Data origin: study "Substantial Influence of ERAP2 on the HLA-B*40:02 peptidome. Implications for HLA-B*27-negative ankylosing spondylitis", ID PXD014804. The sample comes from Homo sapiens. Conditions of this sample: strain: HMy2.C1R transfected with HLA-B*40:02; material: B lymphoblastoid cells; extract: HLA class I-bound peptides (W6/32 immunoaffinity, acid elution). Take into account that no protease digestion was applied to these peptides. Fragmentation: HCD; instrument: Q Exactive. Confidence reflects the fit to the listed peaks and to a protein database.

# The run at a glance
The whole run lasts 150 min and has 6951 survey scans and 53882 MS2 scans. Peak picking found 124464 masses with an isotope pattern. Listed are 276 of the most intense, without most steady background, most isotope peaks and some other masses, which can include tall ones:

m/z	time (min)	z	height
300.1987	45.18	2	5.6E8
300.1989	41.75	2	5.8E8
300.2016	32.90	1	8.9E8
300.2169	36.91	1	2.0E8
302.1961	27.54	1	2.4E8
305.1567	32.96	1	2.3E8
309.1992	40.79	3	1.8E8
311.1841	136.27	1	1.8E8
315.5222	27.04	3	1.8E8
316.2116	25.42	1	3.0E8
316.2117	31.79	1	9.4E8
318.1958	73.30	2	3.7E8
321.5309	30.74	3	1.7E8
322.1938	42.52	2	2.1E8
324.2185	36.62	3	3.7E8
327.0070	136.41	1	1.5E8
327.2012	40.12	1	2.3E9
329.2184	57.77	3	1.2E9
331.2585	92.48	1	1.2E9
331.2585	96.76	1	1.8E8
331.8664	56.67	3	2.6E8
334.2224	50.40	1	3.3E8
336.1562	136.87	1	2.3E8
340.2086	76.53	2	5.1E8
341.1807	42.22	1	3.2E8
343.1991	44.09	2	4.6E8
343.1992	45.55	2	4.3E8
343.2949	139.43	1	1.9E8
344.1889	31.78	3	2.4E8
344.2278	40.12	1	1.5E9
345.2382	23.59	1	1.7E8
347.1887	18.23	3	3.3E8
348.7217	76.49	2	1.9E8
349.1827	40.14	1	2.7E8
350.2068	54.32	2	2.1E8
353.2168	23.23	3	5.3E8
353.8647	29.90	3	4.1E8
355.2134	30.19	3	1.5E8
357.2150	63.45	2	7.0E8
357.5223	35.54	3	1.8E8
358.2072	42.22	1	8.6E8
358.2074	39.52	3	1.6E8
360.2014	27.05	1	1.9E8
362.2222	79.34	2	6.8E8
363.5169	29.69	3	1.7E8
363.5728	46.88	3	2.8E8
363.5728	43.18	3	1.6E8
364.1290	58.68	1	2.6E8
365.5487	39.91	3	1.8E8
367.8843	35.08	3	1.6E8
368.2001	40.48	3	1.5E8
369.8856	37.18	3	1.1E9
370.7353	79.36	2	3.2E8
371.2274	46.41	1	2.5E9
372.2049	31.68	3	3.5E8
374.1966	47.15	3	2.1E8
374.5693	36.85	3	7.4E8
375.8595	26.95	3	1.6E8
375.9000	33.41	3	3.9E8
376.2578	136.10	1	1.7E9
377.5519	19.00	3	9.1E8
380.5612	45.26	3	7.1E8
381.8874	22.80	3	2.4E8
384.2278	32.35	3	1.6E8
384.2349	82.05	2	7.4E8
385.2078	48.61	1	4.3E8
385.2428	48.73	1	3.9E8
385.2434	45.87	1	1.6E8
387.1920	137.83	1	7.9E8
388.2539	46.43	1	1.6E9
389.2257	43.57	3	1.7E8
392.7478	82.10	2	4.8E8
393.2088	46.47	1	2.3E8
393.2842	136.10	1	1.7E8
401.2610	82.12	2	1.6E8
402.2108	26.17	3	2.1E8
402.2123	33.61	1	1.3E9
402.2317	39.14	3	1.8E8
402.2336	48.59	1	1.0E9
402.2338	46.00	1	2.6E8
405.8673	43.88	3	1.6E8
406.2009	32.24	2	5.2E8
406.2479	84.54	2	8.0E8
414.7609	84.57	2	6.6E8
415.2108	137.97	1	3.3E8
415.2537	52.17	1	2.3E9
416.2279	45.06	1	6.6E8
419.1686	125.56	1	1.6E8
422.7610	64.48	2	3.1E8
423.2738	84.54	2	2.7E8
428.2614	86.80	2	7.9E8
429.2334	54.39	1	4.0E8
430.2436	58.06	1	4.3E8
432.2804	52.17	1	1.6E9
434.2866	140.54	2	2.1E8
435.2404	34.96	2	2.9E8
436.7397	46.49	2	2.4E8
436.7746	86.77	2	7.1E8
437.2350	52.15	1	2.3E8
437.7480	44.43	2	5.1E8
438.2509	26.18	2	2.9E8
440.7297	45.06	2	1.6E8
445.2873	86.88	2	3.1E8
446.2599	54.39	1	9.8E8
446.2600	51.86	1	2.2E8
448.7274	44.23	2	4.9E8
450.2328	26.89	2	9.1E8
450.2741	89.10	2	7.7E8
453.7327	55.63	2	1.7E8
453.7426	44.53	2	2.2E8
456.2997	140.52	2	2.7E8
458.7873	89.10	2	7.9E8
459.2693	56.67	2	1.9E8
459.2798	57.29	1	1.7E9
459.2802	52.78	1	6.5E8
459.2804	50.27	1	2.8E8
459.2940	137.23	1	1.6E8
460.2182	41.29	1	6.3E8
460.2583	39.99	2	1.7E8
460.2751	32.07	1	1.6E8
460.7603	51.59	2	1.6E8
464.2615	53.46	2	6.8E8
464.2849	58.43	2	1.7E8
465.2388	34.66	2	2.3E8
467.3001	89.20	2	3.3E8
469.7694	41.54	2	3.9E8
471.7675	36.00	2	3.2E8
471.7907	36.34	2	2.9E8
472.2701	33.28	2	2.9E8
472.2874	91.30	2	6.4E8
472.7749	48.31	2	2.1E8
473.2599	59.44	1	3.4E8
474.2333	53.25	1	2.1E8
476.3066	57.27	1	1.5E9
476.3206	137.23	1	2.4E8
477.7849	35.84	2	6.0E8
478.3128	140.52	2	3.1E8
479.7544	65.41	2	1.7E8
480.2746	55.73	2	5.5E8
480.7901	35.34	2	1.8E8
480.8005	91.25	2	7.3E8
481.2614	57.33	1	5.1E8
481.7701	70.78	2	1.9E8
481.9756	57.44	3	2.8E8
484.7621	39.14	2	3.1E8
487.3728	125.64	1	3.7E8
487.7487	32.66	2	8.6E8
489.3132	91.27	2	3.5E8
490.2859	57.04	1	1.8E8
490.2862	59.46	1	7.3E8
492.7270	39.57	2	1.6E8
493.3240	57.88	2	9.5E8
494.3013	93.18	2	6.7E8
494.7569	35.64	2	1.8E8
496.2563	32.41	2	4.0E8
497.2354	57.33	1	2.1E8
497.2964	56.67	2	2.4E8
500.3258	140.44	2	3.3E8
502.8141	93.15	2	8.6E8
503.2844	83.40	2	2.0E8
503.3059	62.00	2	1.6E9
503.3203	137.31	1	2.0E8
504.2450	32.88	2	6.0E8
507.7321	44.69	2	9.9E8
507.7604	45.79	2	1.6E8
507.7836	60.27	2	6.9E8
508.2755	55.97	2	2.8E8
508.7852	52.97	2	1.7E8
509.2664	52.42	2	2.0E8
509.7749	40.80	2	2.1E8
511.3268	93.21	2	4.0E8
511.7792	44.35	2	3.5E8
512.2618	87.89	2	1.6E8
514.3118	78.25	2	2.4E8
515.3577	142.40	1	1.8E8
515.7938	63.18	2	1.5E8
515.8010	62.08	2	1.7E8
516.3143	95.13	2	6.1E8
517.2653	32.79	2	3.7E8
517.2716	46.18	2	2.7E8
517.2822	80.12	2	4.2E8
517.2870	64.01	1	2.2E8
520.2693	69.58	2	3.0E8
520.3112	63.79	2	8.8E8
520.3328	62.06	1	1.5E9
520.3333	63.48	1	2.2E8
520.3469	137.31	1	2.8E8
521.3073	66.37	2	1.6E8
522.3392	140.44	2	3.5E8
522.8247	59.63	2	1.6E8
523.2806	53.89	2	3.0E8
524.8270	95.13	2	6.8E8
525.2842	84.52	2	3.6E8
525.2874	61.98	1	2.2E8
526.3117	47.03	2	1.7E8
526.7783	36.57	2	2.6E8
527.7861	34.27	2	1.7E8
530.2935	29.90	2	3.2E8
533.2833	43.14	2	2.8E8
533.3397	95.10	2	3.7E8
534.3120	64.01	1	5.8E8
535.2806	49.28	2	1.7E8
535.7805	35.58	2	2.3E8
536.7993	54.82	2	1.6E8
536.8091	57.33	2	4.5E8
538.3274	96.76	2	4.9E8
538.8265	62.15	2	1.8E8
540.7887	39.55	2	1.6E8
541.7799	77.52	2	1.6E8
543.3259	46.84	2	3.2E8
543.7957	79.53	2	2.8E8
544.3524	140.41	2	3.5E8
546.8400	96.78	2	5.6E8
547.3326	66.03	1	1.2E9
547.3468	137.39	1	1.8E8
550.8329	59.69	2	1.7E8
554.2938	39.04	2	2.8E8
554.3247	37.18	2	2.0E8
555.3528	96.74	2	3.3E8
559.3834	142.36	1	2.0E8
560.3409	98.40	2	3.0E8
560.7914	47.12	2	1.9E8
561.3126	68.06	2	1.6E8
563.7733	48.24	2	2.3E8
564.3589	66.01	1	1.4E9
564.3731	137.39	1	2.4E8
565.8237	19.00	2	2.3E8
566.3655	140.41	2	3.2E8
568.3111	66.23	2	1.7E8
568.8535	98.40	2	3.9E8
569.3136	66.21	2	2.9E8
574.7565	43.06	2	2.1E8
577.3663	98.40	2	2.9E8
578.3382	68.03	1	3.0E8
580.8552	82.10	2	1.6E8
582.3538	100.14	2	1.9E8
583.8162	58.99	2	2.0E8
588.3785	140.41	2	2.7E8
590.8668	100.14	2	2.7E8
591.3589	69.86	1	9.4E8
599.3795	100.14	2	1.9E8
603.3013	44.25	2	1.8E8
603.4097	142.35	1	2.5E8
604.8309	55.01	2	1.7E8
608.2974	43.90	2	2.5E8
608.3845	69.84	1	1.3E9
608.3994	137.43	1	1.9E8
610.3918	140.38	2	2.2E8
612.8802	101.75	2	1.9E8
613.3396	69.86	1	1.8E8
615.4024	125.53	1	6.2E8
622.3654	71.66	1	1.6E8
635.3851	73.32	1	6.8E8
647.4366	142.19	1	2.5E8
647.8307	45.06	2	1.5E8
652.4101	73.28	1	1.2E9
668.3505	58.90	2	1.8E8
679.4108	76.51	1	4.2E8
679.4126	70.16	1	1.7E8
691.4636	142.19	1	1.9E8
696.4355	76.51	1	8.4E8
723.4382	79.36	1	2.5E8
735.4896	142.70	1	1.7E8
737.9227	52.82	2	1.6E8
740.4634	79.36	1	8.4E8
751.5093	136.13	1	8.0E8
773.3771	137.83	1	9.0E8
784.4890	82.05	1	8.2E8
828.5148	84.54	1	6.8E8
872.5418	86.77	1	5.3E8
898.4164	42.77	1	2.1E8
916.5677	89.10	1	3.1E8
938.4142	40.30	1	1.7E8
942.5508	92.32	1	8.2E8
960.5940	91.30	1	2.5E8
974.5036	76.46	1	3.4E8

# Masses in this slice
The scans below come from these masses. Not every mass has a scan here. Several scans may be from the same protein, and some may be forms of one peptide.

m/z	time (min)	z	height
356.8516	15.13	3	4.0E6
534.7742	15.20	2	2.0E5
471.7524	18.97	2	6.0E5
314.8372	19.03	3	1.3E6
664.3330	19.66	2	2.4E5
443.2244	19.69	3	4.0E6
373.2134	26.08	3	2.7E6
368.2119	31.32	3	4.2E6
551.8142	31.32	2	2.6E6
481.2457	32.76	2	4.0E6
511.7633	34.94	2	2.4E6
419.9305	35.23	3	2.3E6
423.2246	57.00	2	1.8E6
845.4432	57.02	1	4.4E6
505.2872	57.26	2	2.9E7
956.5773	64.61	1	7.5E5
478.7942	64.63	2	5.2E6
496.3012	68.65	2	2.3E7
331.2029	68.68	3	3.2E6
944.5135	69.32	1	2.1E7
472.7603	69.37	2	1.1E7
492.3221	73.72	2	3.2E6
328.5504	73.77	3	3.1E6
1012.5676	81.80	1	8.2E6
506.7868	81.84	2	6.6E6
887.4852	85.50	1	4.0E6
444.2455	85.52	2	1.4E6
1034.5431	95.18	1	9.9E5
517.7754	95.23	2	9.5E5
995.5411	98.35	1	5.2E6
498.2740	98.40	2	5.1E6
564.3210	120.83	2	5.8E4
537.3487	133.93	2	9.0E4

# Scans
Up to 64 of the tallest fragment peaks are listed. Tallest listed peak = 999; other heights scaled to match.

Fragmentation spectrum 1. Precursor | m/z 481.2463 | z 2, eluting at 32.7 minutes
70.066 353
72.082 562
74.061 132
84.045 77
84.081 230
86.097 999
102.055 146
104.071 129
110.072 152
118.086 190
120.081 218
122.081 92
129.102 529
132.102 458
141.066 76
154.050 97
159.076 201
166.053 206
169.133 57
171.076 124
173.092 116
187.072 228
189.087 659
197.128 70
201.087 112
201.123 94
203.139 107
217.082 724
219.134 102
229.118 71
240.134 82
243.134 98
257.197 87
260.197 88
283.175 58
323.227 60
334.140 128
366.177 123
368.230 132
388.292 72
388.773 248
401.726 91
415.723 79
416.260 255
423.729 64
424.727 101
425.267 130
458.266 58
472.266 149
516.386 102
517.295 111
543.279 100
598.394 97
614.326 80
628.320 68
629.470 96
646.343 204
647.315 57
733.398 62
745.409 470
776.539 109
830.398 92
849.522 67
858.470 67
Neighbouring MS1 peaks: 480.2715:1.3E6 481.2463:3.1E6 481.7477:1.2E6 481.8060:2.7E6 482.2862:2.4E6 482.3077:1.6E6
Likeliest peptide: SEVEKGEAL - secure
Peak identities: V immonium (72.082), E-H2O immonium (84.045), K-NH3 immonium (84.081), L/I immonium (86.097), E immonium (102.055), y1+ (132.102), a2+ (189.087), y2+ (203.139), b2+ (217.082), y5+ (517.295), y6+ (646.343), y7+ (745.409)
Further peaks fit a co-eluting peptide: GEFLKKKL [z=2] - b2+ (187.072), y2+ (260.197), b3+ (334.140), y3+ (388.292), y4+ (516.386), y5+ (629.470), y6+ (776.539)

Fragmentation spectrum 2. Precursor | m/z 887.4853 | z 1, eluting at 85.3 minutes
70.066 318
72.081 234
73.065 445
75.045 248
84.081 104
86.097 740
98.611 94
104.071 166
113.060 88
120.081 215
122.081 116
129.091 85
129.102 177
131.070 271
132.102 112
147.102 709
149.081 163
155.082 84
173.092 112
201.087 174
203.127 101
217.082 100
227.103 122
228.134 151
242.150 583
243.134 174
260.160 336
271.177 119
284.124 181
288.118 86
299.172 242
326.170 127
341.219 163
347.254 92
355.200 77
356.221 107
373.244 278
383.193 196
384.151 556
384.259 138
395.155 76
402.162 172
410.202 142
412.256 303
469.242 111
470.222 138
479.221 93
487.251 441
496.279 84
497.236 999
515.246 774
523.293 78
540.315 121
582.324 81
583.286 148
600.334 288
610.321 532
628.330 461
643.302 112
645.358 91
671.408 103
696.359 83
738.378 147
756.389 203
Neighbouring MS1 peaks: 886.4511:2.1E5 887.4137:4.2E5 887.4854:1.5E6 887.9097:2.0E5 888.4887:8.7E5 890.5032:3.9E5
Likeliest peptide: SEAGGLLQL - secure
Peak identities: L/I immonium (86.097), y1+ (132.102), b2+ (217.082), internal-GGL (228.134), y2-H2O+ (242.150), y2+ (260.160), b3+ (288.118), internal-AGGL (299.172), internal-GGLL (341.219), y3+ (373.244), b5-H2O+ (384.151), b5+ (402.162), internal-GLLQ (412.256), a6+ (487.251), b6-H2O+ (497.236), b6+ (515.246), a7+ (600.334), b7-H2O+ (610.321), b7+ (628.330), y7+ (671.408), b8-H2O+ (738.378), b8+ (756.389)

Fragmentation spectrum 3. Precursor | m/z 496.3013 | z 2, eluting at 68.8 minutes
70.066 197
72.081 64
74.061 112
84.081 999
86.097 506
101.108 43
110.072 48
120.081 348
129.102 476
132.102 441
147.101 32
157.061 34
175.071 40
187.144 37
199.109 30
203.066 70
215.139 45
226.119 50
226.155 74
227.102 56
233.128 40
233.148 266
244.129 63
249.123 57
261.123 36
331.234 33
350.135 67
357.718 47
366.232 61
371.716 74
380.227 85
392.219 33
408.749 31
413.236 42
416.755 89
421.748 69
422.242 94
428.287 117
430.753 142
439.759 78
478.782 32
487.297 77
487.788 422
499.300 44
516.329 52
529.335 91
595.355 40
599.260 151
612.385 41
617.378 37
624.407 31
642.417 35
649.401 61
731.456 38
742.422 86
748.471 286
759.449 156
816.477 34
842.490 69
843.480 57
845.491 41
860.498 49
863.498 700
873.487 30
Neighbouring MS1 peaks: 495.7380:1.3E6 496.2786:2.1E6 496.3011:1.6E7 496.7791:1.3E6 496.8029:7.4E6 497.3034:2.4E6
Likeliest peptide: KDVRIFTL - secure
Peak identities: V immonium (72.081), T immonium (74.061), K-NH3 immonium (84.081), L/I immonium (86.097), a1+ (101.108), F immonium (120.081), y1+ (132.102), y2-H2O+ (215.139), b2-H2O+ (226.119), b2-NH3+ (227.102), y2+ (233.148), b2+ (244.129), internal-FT (249.123), b6-NH3++ (371.716), b6++ (380.227), b7-H2O++ (421.748), b7-NH3++ (422.242), b7++ (430.753), p-H2O++ (487.297), p-NH3++ (487.788), b4+ (499.300), internal-VRIF (516.329), b5-NH3+ (595.355), b5+ (612.385), y5+ (649.401), a6+ (731.456), b6-NH3+ (742.422), y6+ (748.471), b6+ (759.449), b7-H2O+ (842.490), b7-NH3+ (843.480), y7-H2O+ (845.491), b7+ (860.498), y7+ (863.498)

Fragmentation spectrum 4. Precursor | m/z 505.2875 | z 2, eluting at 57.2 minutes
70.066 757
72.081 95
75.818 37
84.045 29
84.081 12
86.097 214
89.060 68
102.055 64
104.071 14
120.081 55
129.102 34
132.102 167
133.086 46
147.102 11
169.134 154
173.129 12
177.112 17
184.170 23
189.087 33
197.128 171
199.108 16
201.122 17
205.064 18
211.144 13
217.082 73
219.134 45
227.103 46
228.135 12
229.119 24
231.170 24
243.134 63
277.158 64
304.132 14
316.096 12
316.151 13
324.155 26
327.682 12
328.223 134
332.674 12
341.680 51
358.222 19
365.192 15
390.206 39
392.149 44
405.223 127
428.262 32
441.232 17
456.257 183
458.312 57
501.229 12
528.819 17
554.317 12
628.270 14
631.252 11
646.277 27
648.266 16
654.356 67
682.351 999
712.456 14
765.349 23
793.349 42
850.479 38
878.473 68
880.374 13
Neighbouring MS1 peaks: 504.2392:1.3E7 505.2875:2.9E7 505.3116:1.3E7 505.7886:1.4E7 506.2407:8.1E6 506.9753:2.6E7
Likeliest peptide: REAVPEPVL - secure
Peak identities: P immonium (70.066), V immonium (72.081), E-H2O immonium (84.045), L/I immonium (86.097), E immonium (102.055), y1+ (132.102), internal-VP-CO (169.134), internal-VP (197.128), internal-PE-CO (199.108), internal-PE (227.103), y2+ (231.170), b5++ (277.158), internal-PEP (324.155), y3+ (328.223), b6-H2O++ (332.674), b6++ (341.680), b7++ (390.206), a4+ (428.262), b4+ (456.257), y5+ (554.317), a6+ (654.356), b6+ (682.351), a8+ (850.479), b8+ (878.473)

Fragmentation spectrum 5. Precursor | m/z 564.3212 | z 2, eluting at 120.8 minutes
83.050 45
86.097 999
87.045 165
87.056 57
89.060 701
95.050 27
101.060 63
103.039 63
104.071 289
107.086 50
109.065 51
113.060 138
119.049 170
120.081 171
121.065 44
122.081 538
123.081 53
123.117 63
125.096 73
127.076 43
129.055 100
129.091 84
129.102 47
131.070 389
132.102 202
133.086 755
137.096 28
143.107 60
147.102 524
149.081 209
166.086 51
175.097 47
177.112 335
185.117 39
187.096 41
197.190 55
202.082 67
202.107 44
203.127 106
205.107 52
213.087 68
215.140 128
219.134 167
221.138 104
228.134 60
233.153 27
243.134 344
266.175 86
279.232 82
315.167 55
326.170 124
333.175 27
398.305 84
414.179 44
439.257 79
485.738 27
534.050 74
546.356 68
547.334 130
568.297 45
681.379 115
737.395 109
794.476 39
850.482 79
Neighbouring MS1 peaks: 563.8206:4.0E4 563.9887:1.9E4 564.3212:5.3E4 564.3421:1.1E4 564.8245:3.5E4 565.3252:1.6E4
Likeliest peptide: not identified

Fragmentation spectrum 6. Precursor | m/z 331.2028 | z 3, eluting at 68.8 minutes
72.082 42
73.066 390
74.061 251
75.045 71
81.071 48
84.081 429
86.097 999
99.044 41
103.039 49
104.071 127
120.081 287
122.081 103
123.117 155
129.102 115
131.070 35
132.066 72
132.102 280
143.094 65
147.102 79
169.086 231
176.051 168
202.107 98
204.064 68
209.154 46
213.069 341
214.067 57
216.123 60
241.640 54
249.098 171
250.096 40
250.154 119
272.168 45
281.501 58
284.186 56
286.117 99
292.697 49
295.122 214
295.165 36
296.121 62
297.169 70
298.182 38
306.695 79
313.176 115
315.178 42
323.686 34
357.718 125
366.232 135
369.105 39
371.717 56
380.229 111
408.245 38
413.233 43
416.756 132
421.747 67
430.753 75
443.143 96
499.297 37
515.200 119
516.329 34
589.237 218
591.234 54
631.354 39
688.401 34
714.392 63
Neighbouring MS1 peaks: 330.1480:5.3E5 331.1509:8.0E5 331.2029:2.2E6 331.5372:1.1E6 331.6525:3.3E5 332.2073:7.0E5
Same neutral mass as scan 3, at another charge and at about the same time. Shared peaks include that scan's b4+, b6++, b7++ and y1+.
Likeliest peptide: KDVRIFTL - probable
Peak identities: V immonium (72.082), T immonium (74.061), K-NH3 immonium (84.081), L/I immonium (86.097), F immonium (120.081), y1+ (132.102), b4-NH3++ (241.640), b4++ (250.154), b5-NH3++ (298.182), b5++ (306.695), b6-NH3++ (371.717), b6++ (380.229), b7-H2O++ (421.747), b7++ (430.753), b4+ (499.297), internal-VRIF (516.329)

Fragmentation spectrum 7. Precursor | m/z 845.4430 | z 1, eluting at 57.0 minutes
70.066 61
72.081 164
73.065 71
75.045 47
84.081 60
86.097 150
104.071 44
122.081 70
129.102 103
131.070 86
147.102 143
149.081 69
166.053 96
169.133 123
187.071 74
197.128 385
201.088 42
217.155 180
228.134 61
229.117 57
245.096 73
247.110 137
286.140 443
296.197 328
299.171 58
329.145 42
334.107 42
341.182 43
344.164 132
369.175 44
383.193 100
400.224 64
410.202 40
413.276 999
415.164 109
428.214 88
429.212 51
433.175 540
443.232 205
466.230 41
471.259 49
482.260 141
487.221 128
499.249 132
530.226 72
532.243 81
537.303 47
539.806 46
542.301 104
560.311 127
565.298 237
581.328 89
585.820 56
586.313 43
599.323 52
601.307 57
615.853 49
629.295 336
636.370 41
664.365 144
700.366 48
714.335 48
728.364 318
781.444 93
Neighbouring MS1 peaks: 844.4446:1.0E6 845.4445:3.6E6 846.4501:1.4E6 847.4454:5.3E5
Likeliest peptide: GEVM[+15.9949]PVVV - secure
Peak identities: P immonium (70.066), V immonium (72.081), internal-PV-CO (169.133), b2+ (187.071), internal-PV (197.128), y2+ (217.155), internal-EV (229.117), internal-M[+15.9949]P (245.096), internal-VM[+15.9949] (247.110), b3+ (286.140), internal-PVV (296.197), internal-VM[+15.9949]P (344.164), b4-CH4SO+ (369.175), y4+ (413.276), b4-H2O+ (415.164), b4+ (433.175), internal-VM[+15.9949]PV (443.232), b5-CH4SO+ (466.230), b5+ (530.226), y5+ (560.311), b6-CH4SO+ (565.298), b6+ (629.295), b7-CH4SO+ (664.365), a7+ (700.366), b7+ (728.364), p-CH4SO+ (781.444)

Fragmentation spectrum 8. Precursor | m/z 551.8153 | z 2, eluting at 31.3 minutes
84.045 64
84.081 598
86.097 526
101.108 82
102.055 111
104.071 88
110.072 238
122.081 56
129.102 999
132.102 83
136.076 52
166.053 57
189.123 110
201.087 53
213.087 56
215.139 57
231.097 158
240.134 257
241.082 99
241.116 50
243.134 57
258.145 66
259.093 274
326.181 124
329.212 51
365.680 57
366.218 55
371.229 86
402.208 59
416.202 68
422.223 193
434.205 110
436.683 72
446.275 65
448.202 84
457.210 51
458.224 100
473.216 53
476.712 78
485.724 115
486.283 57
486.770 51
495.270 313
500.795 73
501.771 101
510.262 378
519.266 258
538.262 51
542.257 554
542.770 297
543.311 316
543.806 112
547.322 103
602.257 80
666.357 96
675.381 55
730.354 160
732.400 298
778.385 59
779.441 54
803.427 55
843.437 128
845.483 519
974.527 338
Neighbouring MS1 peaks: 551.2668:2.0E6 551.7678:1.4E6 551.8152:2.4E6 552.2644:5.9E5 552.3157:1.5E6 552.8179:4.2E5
Likeliest peptide: KELGQTGTRL - secure
Peak identities: E-H2O immonium (84.045), K-NH3 immonium (84.081), L/I immonium (86.097), a1+ (101.108), E immonium (102.055), y1+ (132.102), b2-H2O+ (240.134), b2-NH3+ (241.116), b2+ (258.145), b3+ (371.229), y4+ (446.275), y5+ (547.322), y6+ (675.381), y7+ (732.400), y8+ (845.483), y9+ (974.527)
Further peaks fit a co-eluting peptide: EEIKEM[+15.9949]HGL [z=2] - y2+ (189.123), b2+ (259.093), y3+ (326.181), y4+ (473.216), y5+ (602.257), y6+ (730.354), y7+ (843.437)

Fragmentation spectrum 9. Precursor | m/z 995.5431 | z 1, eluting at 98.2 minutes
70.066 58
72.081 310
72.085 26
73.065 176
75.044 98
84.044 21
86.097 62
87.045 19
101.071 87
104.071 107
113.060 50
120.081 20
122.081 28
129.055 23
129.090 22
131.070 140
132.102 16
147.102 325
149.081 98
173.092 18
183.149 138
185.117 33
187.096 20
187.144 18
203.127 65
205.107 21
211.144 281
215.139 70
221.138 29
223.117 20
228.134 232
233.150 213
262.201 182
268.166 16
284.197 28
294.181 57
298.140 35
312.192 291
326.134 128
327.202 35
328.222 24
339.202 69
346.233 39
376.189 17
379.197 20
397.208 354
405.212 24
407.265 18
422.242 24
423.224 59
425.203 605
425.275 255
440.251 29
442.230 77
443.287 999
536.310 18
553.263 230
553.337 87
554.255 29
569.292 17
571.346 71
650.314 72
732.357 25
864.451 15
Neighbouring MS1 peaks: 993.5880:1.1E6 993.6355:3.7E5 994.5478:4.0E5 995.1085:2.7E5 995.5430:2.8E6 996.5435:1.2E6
Likeliest peptide: [-17.0265]-QDVVQPLTL - secure
Peak identities: P immonium (70.066), V immonium (72.081), a1+ (84.044), L/I immonium (86.097), Q immonium (101.071), y1+ (132.102), internal-PL-CO (183.149), internal-PL (211.144), y2-H2O+ (215.139), internal-VQ (228.134), y2+ (233.150), internal-PLT-H2O (294.181), a3+ (298.140), internal-PLT (312.192), b3+ (326.134), internal-VVQ (327.202), y3-H2O+ (328.222), internal-QPL (339.202), y3+ (346.233), a4+ (397.208), b4+ (425.203), y4-H2O+ (425.275), internal-QPLT (440.251), internal-DVVQ (442.230), y4+ (443.287), b5+ (553.263), y5-H2O+ (553.337), y5+ (571.346), b6+ (650.314), b8+ (864.451)

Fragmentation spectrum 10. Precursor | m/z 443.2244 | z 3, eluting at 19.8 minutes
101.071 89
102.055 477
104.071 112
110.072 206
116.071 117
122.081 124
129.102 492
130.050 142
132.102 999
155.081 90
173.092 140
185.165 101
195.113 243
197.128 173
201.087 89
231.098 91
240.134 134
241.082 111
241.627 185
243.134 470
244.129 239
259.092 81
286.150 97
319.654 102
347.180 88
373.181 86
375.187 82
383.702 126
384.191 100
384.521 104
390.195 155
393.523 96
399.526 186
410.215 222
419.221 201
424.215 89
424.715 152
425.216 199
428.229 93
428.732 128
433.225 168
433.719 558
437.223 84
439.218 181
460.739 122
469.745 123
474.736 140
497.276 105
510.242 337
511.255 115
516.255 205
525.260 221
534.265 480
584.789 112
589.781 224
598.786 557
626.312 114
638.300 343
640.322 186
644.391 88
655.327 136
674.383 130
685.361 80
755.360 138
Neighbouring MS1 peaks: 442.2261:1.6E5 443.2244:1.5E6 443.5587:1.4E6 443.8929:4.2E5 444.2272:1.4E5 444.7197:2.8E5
Likeliest peptide: RESHQKATEEL - secure
Peak identities: Q immonium (101.071), E immonium (102.055), H immonium (110.072), y1+ (132.102), internal-AT-H2O (155.081), internal-AT (173.092), internal-TE (231.098), internal-EE-H2O (241.082), y2-H2O+ (243.134), internal-EE (259.092), b2+ (286.150), b5++ (319.654), b3+ (373.181), b6-NH3++ (375.187), b6++ (383.702), b7-H2O++ (410.215), b7++ (419.221), p-H2O+++ (437.223), b8-H2O++ (460.739), b8++ (469.745), b4+ (510.242), b9-H2O++ (525.260), b9++ (534.265), b10-H2O++ (589.781), b10++ (598.786), b5+ (638.300)

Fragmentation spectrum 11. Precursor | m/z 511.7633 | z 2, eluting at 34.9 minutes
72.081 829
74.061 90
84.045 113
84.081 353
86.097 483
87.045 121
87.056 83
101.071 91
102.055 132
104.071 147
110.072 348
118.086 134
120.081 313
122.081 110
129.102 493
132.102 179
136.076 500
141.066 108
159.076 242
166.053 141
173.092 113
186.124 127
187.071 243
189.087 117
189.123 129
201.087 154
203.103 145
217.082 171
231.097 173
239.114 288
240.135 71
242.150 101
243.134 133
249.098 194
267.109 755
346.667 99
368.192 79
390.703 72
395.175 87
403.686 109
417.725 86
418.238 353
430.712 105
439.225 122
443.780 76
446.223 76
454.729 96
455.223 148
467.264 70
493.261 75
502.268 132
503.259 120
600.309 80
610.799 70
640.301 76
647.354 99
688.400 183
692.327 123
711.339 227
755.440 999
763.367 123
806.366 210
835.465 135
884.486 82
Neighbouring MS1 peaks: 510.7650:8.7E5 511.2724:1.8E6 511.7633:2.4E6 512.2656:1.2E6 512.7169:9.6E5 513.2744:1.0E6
Likeliest peptide: TEKSVM[+15.9949]NVV - secure
Peak identities: V immonium (72.081), a1+ (74.061), E-H2O immonium (84.045), K-NH3 immonium (84.081), N immonium (87.056), E immonium (102.055), y1+ (118.086), a2+ (203.103), b2+ (231.097), b6++ (346.667), b7-NH3++ (395.175), b7++ (403.686), b4+ (446.223), b6+ (692.327), b7+ (806.366)

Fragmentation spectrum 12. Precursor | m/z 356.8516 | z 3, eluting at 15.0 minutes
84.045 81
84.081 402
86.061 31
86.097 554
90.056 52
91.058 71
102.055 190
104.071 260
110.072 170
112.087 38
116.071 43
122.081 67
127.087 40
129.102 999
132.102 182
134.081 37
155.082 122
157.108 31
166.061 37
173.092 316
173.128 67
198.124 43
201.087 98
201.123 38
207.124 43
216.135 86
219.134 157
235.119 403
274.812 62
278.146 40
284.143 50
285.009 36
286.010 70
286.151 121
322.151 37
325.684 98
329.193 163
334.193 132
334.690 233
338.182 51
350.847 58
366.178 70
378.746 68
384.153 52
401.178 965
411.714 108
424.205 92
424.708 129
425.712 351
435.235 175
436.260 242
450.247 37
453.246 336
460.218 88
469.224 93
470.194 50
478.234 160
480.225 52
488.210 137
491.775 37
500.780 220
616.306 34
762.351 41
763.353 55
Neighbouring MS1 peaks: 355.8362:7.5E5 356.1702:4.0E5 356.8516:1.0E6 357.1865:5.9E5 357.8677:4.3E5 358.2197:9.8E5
Likeliest peptide: REDSKPHSL - secure
Peak identities: E-H2O immonium (84.045), K-NH3 immonium (84.081), L/I immonium (86.097), E immonium (102.055), H immonium (110.072), R-NH3 immonium (112.087), y1+ (132.102), internal-SK-H2O (198.124), y2-H2O+ (201.123), internal-PH-CO (207.124), internal-SK (216.135), y2+ (219.134), internal-PH (235.119), b2+ (286.151), internal-PHS (322.151), y6-H2O++ (325.684), y6++ (334.690), y3-H2O+ (338.182), p-H2O+++ (350.847), b3-NH3+ (384.153), b3+ (401.178), b7++ (425.712), y4-H2O+ (435.235), internal-SKPH (450.247), y4+ (453.246), b8-H2O++ (460.218), b8++ (469.224), b4+ (488.210), b5+ (616.306)

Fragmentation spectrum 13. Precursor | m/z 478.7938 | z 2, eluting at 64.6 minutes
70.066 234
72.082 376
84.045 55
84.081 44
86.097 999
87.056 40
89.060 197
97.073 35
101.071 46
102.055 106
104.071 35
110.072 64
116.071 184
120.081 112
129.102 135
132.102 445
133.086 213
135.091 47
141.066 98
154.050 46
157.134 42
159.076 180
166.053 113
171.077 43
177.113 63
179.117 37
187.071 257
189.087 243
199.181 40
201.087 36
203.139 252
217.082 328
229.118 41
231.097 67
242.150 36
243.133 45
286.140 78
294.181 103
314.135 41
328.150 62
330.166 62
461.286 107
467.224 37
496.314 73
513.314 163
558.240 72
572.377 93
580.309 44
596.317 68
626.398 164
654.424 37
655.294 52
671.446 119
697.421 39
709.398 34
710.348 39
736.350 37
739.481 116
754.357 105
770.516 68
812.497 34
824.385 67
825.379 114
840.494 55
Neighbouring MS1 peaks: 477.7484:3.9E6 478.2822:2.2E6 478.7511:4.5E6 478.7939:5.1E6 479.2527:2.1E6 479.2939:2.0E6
Likeliest peptide: GEVVKIAQL - secure
Peak identities: V immonium (72.082), E-H2O immonium (84.045), K-NH3 immonium (84.081), L/I immonium (86.097), Q immonium (101.071), E immonium (102.055), y1+ (132.102), a2+ (159.076), b2+ (187.071), y2-H2O+ (242.150), y2-NH3+ (243.133), b3+ (286.140), y5+ (572.377), y6-NH3+ (654.424), y6+ (671.446), b7+ (697.421), y7+ (770.516)

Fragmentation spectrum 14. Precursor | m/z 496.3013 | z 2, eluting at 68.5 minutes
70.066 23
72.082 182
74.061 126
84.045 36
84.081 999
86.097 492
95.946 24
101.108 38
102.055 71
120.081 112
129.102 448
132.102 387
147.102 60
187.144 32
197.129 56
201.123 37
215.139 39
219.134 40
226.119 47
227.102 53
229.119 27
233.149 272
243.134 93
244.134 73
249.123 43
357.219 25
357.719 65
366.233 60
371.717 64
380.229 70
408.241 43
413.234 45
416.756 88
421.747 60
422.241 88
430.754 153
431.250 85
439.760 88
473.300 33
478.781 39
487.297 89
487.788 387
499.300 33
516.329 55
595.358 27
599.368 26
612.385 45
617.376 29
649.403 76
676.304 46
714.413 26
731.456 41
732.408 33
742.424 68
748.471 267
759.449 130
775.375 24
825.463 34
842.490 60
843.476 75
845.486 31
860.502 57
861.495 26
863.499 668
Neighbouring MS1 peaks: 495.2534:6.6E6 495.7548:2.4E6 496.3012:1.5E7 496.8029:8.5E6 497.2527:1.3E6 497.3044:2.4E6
Same precursor as scan 3 and at about the same time. Shared peaks include scan 3's b6++, b7+, b7++, y1+, y2+, y5+, y6+ and y7+.
Likeliest peptide: KDVRIFTL - secure
Peak identities: V immonium (72.082), T immonium (74.061), K-NH3 immonium (84.081), L/I immonium (86.097), a1+ (101.108), F immonium (120.081), y1+ (132.102), y2-H2O+ (215.139), b2-H2O+ (226.119), b2-NH3+ (227.102), y2+ (233.149), internal-FT (249.123), b6-NH3++ (371.717), b6++ (380.229), b7-H2O++ (421.747), b7-NH3++ (422.241), b7++ (430.754), p-H2O++ (487.297), p-NH3++ (487.788), b4+ (499.300), internal-VRIF (516.329), b5-NH3+ (595.358), b5+ (612.385), y5+ (649.403), a6+ (731.456), b6-NH3+ (742.424), y6+ (748.471), b6+ (759.449), b7-H2O+ (842.490), b7-NH3+ (843.476), y7-H2O+ (845.486), b7+ (860.502), y7+ (863.499)

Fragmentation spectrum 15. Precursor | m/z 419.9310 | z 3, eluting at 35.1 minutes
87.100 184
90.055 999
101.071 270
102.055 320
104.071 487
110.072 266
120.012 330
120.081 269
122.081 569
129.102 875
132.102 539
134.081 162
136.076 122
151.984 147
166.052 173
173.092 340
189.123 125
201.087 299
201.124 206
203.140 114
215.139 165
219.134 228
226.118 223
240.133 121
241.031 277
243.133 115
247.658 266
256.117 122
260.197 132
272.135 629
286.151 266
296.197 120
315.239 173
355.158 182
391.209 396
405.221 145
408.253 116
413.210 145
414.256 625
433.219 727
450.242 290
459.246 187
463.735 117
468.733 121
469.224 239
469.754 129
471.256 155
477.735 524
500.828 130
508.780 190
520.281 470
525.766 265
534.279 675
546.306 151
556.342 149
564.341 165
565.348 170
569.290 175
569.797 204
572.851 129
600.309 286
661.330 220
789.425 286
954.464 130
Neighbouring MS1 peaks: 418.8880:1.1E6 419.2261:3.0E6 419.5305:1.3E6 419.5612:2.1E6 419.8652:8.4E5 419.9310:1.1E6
Likeliest peptide: KEIEELKKKL - probable
Peak identities: E immonium (102.055), y1+ (132.102), b2-H2O+ (240.133), y2+ (260.197), y5++ (315.239), p-NH3+++ (414.256), y8++ (500.828), y9-H2O++ (556.342), y9++ (565.348)

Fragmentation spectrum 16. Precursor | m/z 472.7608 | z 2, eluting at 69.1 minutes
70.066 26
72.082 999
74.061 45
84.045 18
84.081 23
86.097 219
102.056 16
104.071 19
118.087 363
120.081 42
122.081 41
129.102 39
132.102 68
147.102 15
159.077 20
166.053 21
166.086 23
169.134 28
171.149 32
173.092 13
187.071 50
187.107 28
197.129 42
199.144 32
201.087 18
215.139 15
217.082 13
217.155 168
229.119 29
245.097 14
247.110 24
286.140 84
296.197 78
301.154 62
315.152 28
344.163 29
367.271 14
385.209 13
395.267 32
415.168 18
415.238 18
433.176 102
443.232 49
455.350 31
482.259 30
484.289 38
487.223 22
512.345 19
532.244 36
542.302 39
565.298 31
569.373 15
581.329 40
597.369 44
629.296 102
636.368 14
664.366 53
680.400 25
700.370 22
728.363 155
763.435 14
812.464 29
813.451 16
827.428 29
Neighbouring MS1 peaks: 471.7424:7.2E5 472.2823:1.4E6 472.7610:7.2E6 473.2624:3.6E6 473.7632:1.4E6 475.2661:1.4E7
Against scan 7, the neutral mass is about 99.07 Da heavier. The peaks in common include scan 7's b2+, b3+, b4+, b6+, b7+ and y2+. Moved by the same mass: that scan's y4+ to 512.345 (y5+ here).
Likeliest peptide: GEVM[+15.9949]PVVVV - secure
Peak identities: P immonium (70.066), V immonium (72.082), E-H2O immonium (84.045), E immonium (102.056), y1+ (118.087), a2+ (159.077), internal-PV-CO (169.134), b2+ (187.071), internal-PV (197.129), y2-H2O+ (199.144), y2+ (217.155), internal-EV (229.119), internal-M[+15.9949]P (245.097), internal-VM[+15.9949] (247.110), b3+ (286.140), internal-PVV (296.197), internal-VM[+15.9949]P (344.163), internal-PVVV (395.267), b4-H2O+ (415.168), b4+ (433.176), internal-VM[+15.9949]PV (443.232), y5+ (512.345), b6-CH4SO+ (565.298), b6+ (629.296), b7-CH4SO+ (664.366), a7+ (700.370), b7+ (728.363), b8-CH4SO+ (763.435), b8+ (827.428)

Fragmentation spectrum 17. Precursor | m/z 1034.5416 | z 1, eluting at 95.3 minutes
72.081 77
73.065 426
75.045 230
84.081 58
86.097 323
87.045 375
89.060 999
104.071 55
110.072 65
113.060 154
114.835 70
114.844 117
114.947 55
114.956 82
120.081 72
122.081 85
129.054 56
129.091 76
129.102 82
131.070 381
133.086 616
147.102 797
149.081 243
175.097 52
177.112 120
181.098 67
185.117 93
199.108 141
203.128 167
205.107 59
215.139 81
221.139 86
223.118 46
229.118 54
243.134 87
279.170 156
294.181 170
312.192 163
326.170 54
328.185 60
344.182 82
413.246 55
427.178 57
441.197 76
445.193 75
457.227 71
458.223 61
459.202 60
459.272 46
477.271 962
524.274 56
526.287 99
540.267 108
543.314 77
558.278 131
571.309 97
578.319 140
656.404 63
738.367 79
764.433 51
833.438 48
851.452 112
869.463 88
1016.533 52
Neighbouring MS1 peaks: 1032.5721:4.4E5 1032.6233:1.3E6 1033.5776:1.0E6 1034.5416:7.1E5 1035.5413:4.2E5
Likeliest peptide: VDIETPTLF - secure
Peak identities: V immonium (72.081), L/I immonium (86.097), F immonium (120.081), y2+ (279.170), internal-PTL-H2O (294.181), internal-PTL (312.192), internal-IET-H2O (326.170), b3+ (328.185), internal-IET (344.182), b4+ (457.227), y4+ (477.271), b5-H2O+ (540.267), b5+ (558.278), y5+ (578.319), b7-H2O+ (738.367), b8-H2O+ (851.452), b8+ (869.463), p-H2O+ (1016.533)

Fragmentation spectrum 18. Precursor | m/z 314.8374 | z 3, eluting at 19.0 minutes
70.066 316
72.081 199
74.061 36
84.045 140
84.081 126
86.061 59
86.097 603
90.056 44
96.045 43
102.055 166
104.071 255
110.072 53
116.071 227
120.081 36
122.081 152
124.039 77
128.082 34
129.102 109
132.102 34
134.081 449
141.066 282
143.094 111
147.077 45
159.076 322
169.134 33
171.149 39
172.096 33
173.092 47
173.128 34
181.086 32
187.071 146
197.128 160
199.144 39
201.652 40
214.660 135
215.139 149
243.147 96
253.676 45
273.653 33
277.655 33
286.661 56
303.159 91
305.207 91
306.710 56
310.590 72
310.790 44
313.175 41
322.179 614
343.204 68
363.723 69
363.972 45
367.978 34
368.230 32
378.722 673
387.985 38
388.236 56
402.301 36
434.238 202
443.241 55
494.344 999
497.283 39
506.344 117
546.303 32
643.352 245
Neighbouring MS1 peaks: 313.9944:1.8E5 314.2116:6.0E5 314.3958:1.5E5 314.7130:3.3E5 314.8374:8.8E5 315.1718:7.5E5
Likeliest peptide: GELPRKDGA - secure
Peak identities: P immonium (70.066), E-H2O immonium (84.045), K-NH3 immonium (84.081), L/I immonium (86.097), y1+ (90.056), E immonium (102.055), y2+ (147.077), a2+ (159.076), b2+ (187.071), y5++ (273.653), y6-H2O++ (313.175), y6++ (322.179), y7++ (378.722), y8-H2O++ (434.238), y8++ (443.241), internal-PRKD (497.283), y5+ (546.303), y6+ (643.352)

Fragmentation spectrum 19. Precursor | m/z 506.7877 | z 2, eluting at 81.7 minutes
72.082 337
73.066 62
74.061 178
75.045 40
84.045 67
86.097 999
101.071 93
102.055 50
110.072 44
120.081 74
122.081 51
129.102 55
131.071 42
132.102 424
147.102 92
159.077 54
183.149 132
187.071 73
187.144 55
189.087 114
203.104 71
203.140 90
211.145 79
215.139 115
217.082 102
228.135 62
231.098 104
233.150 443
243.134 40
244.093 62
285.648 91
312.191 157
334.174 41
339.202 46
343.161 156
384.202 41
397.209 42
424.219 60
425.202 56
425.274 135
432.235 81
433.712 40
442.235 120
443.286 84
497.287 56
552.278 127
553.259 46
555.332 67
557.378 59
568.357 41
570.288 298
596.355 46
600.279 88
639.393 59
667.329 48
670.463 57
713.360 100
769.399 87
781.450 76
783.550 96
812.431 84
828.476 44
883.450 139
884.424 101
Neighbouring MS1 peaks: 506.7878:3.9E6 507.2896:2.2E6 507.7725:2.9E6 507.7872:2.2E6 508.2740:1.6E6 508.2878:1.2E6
Relative to scan 9, this peptide measures about 17.03 Da heavier. The peaks in common include scan 9's y1+, y2+ and y4+. Shifted by that mass: that scan's b3+ to 343.161, b5+ to 570.288.
Likeliest peptide: QDVVQPLTL - secure
Peak identities: V immonium (72.082), T immonium (74.061), Q-NH3 immonium (84.045), L/I immonium (86.097), a1+ (101.071), y1+ (132.102), internal-PL-CO (183.149), internal-PL (211.145), y2-H2O+ (215.139), internal-VQ (228.135), y2+ (233.150), b2+ (244.093), internal-PLT (312.191), internal-QPL (339.202), b3+ (343.161), b4-H2O+ (424.219), b4-NH3+ (425.202), y4-H2O+ (425.274), y4+ (443.286), b5-H2O+ (552.278), b5-NH3+ (553.259), b5+ (570.288)

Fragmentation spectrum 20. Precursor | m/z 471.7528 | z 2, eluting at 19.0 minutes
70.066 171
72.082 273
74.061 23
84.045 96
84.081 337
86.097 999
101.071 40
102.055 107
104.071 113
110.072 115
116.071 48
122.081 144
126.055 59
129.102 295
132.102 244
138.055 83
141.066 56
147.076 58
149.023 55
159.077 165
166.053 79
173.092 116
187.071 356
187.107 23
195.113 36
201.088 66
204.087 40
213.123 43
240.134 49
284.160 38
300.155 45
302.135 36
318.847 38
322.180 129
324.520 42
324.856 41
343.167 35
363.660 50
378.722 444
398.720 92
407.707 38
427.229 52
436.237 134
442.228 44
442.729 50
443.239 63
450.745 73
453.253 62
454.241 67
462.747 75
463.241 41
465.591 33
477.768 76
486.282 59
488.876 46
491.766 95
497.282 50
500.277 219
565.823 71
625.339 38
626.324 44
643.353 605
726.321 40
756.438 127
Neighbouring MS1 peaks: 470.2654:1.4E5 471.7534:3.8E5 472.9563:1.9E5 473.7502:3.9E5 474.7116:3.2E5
Same neutral mass as scan 18, in a different charge state and at about the same time. Recurring here: that scan's b2+, y2+, y6+, y6++, y7++ and y8++.
Likeliest peptide: GELPRKDGA - secure
Peak identities: P immonium (70.066), E-H2O immonium (84.045), K-NH3 immonium (84.081), L/I immonium (86.097), E immonium (102.055), y2+ (147.076), a2+ (159.077), b2+ (187.071), b3+ (300.155), y6++ (322.180), y7++ (378.722), b7++ (398.720), b8++ (427.229), y8++ (443.239), p-H2O++ (462.747), p-NH3++ (463.241), internal-PRKD (497.282), y6-H2O+ (625.339), y6-NH3+ (626.324), y6+ (643.353), y7+ (756.438)

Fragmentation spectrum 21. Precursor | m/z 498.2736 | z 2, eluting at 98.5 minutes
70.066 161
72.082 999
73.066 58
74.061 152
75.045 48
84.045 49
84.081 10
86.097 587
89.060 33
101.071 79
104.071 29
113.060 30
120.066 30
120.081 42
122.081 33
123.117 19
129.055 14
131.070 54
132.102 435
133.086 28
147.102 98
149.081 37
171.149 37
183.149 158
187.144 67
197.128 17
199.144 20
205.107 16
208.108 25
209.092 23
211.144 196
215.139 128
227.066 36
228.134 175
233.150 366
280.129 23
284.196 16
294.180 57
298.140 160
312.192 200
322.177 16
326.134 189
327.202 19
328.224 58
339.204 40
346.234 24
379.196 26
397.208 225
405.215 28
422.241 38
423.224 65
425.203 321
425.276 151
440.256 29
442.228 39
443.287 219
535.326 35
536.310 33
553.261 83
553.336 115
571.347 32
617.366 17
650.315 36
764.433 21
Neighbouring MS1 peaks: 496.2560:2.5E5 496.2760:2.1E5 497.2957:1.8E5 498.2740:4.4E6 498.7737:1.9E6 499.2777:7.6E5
The same neutral mass as scan 9, in a different charge state and at about the same time. Recurring here: scan 9's b4+, b5+, b6+, y1+, y2+, y3+, y4+ and y5+.
Likeliest peptide: [-17.0265]-QDVVQPLTL - secure
Peak identities: P immonium (70.066), V immonium (72.082), T immonium (74.061), a1+ (84.045), L/I immonium (86.097), Q immonium (101.071), y1+ (132.102), internal-VV-CO (171.149), internal-PL-CO (183.149), internal-VV (199.144), internal-PL (211.144), y2-H2O+ (215.139), b2+ (227.066), internal-VQ (228.134), y2+ (233.150), internal-PLT-H2O (294.180), a3+ (298.140), internal-PLT (312.192), b3+ (326.134), internal-VVQ (327.202), y3-H2O+ (328.224), internal-QPL (339.204), y3+ (346.234), a4+ (397.208), b4+ (425.203), y4-H2O+ (425.276), internal-DVVQ (442.228), y4+ (443.287), b5+ (553.261), y5-H2O+ (553.336), y5+ (571.347), b6+ (650.315)

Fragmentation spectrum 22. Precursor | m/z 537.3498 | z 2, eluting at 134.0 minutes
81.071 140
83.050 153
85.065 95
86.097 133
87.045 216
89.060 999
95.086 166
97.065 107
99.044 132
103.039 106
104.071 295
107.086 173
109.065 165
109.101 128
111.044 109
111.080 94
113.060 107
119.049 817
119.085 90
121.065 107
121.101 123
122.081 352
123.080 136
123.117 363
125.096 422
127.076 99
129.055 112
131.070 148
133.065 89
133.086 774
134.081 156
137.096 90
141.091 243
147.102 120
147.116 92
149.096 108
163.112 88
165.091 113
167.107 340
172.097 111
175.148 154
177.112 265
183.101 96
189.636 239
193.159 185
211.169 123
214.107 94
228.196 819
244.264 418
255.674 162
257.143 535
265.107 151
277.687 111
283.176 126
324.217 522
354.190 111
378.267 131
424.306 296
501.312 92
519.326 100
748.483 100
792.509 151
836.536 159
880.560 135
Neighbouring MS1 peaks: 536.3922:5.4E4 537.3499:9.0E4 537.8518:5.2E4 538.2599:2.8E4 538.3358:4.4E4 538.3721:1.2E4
Likeliest peptide: none found

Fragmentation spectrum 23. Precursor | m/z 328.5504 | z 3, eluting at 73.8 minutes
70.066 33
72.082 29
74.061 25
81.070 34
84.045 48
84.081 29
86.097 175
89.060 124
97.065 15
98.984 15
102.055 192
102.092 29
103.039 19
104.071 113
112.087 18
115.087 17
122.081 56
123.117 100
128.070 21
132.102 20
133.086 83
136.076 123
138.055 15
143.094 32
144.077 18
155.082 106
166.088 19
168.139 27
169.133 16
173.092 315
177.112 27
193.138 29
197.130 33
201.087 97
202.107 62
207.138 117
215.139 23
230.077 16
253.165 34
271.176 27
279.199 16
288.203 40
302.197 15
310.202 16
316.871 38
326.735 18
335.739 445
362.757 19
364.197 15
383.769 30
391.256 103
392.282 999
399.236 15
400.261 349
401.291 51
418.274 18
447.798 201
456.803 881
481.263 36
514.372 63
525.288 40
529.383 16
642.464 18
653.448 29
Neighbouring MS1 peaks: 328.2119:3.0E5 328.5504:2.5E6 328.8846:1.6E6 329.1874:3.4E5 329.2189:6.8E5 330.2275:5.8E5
Likeliest peptide: AELRLLRL - probable / AELRILRL - outside chance
I/L variants: identical fragment masses.
Peak identities under the best match: E-H2O immonium (84.045), L/I immonium (86.097), E immonium (102.055), R-NH3 immonium (112.087), y1+ (132.102), a2+ (173.092), b2+ (201.087), y2-NH3+ (271.176), y2+ (288.203), y5++ (335.739), y6-NH3++ (383.769), y6++ (392.282), internal-ELR (399.236), y3+ (401.291), y7-H2O++ (447.798), y7++ (456.803), y4+ (514.372), y5-NH3+ (653.448)

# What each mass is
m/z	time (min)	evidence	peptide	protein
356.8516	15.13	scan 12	REDSKPHSL	ATRIP
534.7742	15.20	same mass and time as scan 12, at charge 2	REDSKPHSL	ATRIP
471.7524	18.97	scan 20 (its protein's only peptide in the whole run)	GELPRKDGA	ARHGAP45 (rests on one peptide)
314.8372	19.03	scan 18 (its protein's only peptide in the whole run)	GELPRKDGA	ARHGAP45 (rests on one peptide)
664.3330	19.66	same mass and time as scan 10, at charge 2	RESHQKATEEL	MX2
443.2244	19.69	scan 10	RESHQKATEEL	MX2
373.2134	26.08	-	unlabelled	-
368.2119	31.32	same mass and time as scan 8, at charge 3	KELGQTGTRL	AUP1
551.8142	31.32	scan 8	KELGQTGTRL	AUP1
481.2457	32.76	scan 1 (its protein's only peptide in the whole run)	SEVEKGEAL	CCDC171 (rests on one peptide)
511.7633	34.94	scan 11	TEKSVM[+15.9949]NVV	MX2
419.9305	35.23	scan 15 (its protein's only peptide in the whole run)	KEIEELKKKL	KIF3A (rests on one peptide)
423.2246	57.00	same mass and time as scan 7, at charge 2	GEVM[+15.9949]PVVV	SNRNP25
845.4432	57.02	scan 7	GEVM[+15.9949]PVVV	SNRNP25
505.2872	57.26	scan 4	REAVPEPVL	TGFB1
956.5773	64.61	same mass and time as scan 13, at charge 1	GEVVKIAQL	EP400
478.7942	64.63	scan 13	GEVVKIAQL	EP400
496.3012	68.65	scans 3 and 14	KDVRIFTL	SEH1L
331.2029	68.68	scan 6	KDVRIFTL	SEH1L
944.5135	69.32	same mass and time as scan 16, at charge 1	GEVM[+15.9949]PVVVV	SNRNP25
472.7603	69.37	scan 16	GEVM[+15.9949]PVVVV	SNRNP25
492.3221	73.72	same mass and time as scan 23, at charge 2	AELRLLRL	TGFB1 (or a close relative)
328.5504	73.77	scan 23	AELRLLRL	TGFB1 (or a close relative)
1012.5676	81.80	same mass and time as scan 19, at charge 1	QDVVQPLTL	AUP1
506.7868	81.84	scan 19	QDVVQPLTL	AUP1
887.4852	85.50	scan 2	SEAGGLLQL	ZNF526
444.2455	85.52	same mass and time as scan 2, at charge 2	SEAGGLLQL	ZNF526
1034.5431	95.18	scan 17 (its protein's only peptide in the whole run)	VDIETPTLF	DARS2 (rests on one peptide)
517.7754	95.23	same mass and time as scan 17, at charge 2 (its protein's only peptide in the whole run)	VDIETPTLF	DARS2 (rests on one peptide)
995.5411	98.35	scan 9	[-17.0265]-QDVVQPLTL	AUP1
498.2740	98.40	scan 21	[-17.0265]-QDVVQPLTL	AUP1
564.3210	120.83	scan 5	unlabelled	-
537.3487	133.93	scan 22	unlabelled	-

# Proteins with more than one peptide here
- Scans 4 and 23: 2 peptides of Transforming growth factor beta-1 proprotein (TGFB1, P01137). These scans cover residues 141-149 and 153-160 of its 390 residues. 1 of the peptides could also come from a close relative.
- Scans 7 and 16: 2 peptides of U11/U12 small nuclear ribonucleoprotein 25 kDa protein (SNRNP25, Q9BV90). These scans cover residues 50-58 of its 132 residues.
- Scans 8, 9, 19 and 21: 2 peptides of Lipid droplet-regulating VLDL assembly factor AUP1 (AUP1, Q9Y679). These scans cover residues 182-190 and 250-259 of its 410 residues.
- Scans 10 and 11: 2 peptides of Interferon-induced GTP-binding protein Mx2 (MX2, P20592). These scans cover residues 303-311 and 394-404 of its 715 residues.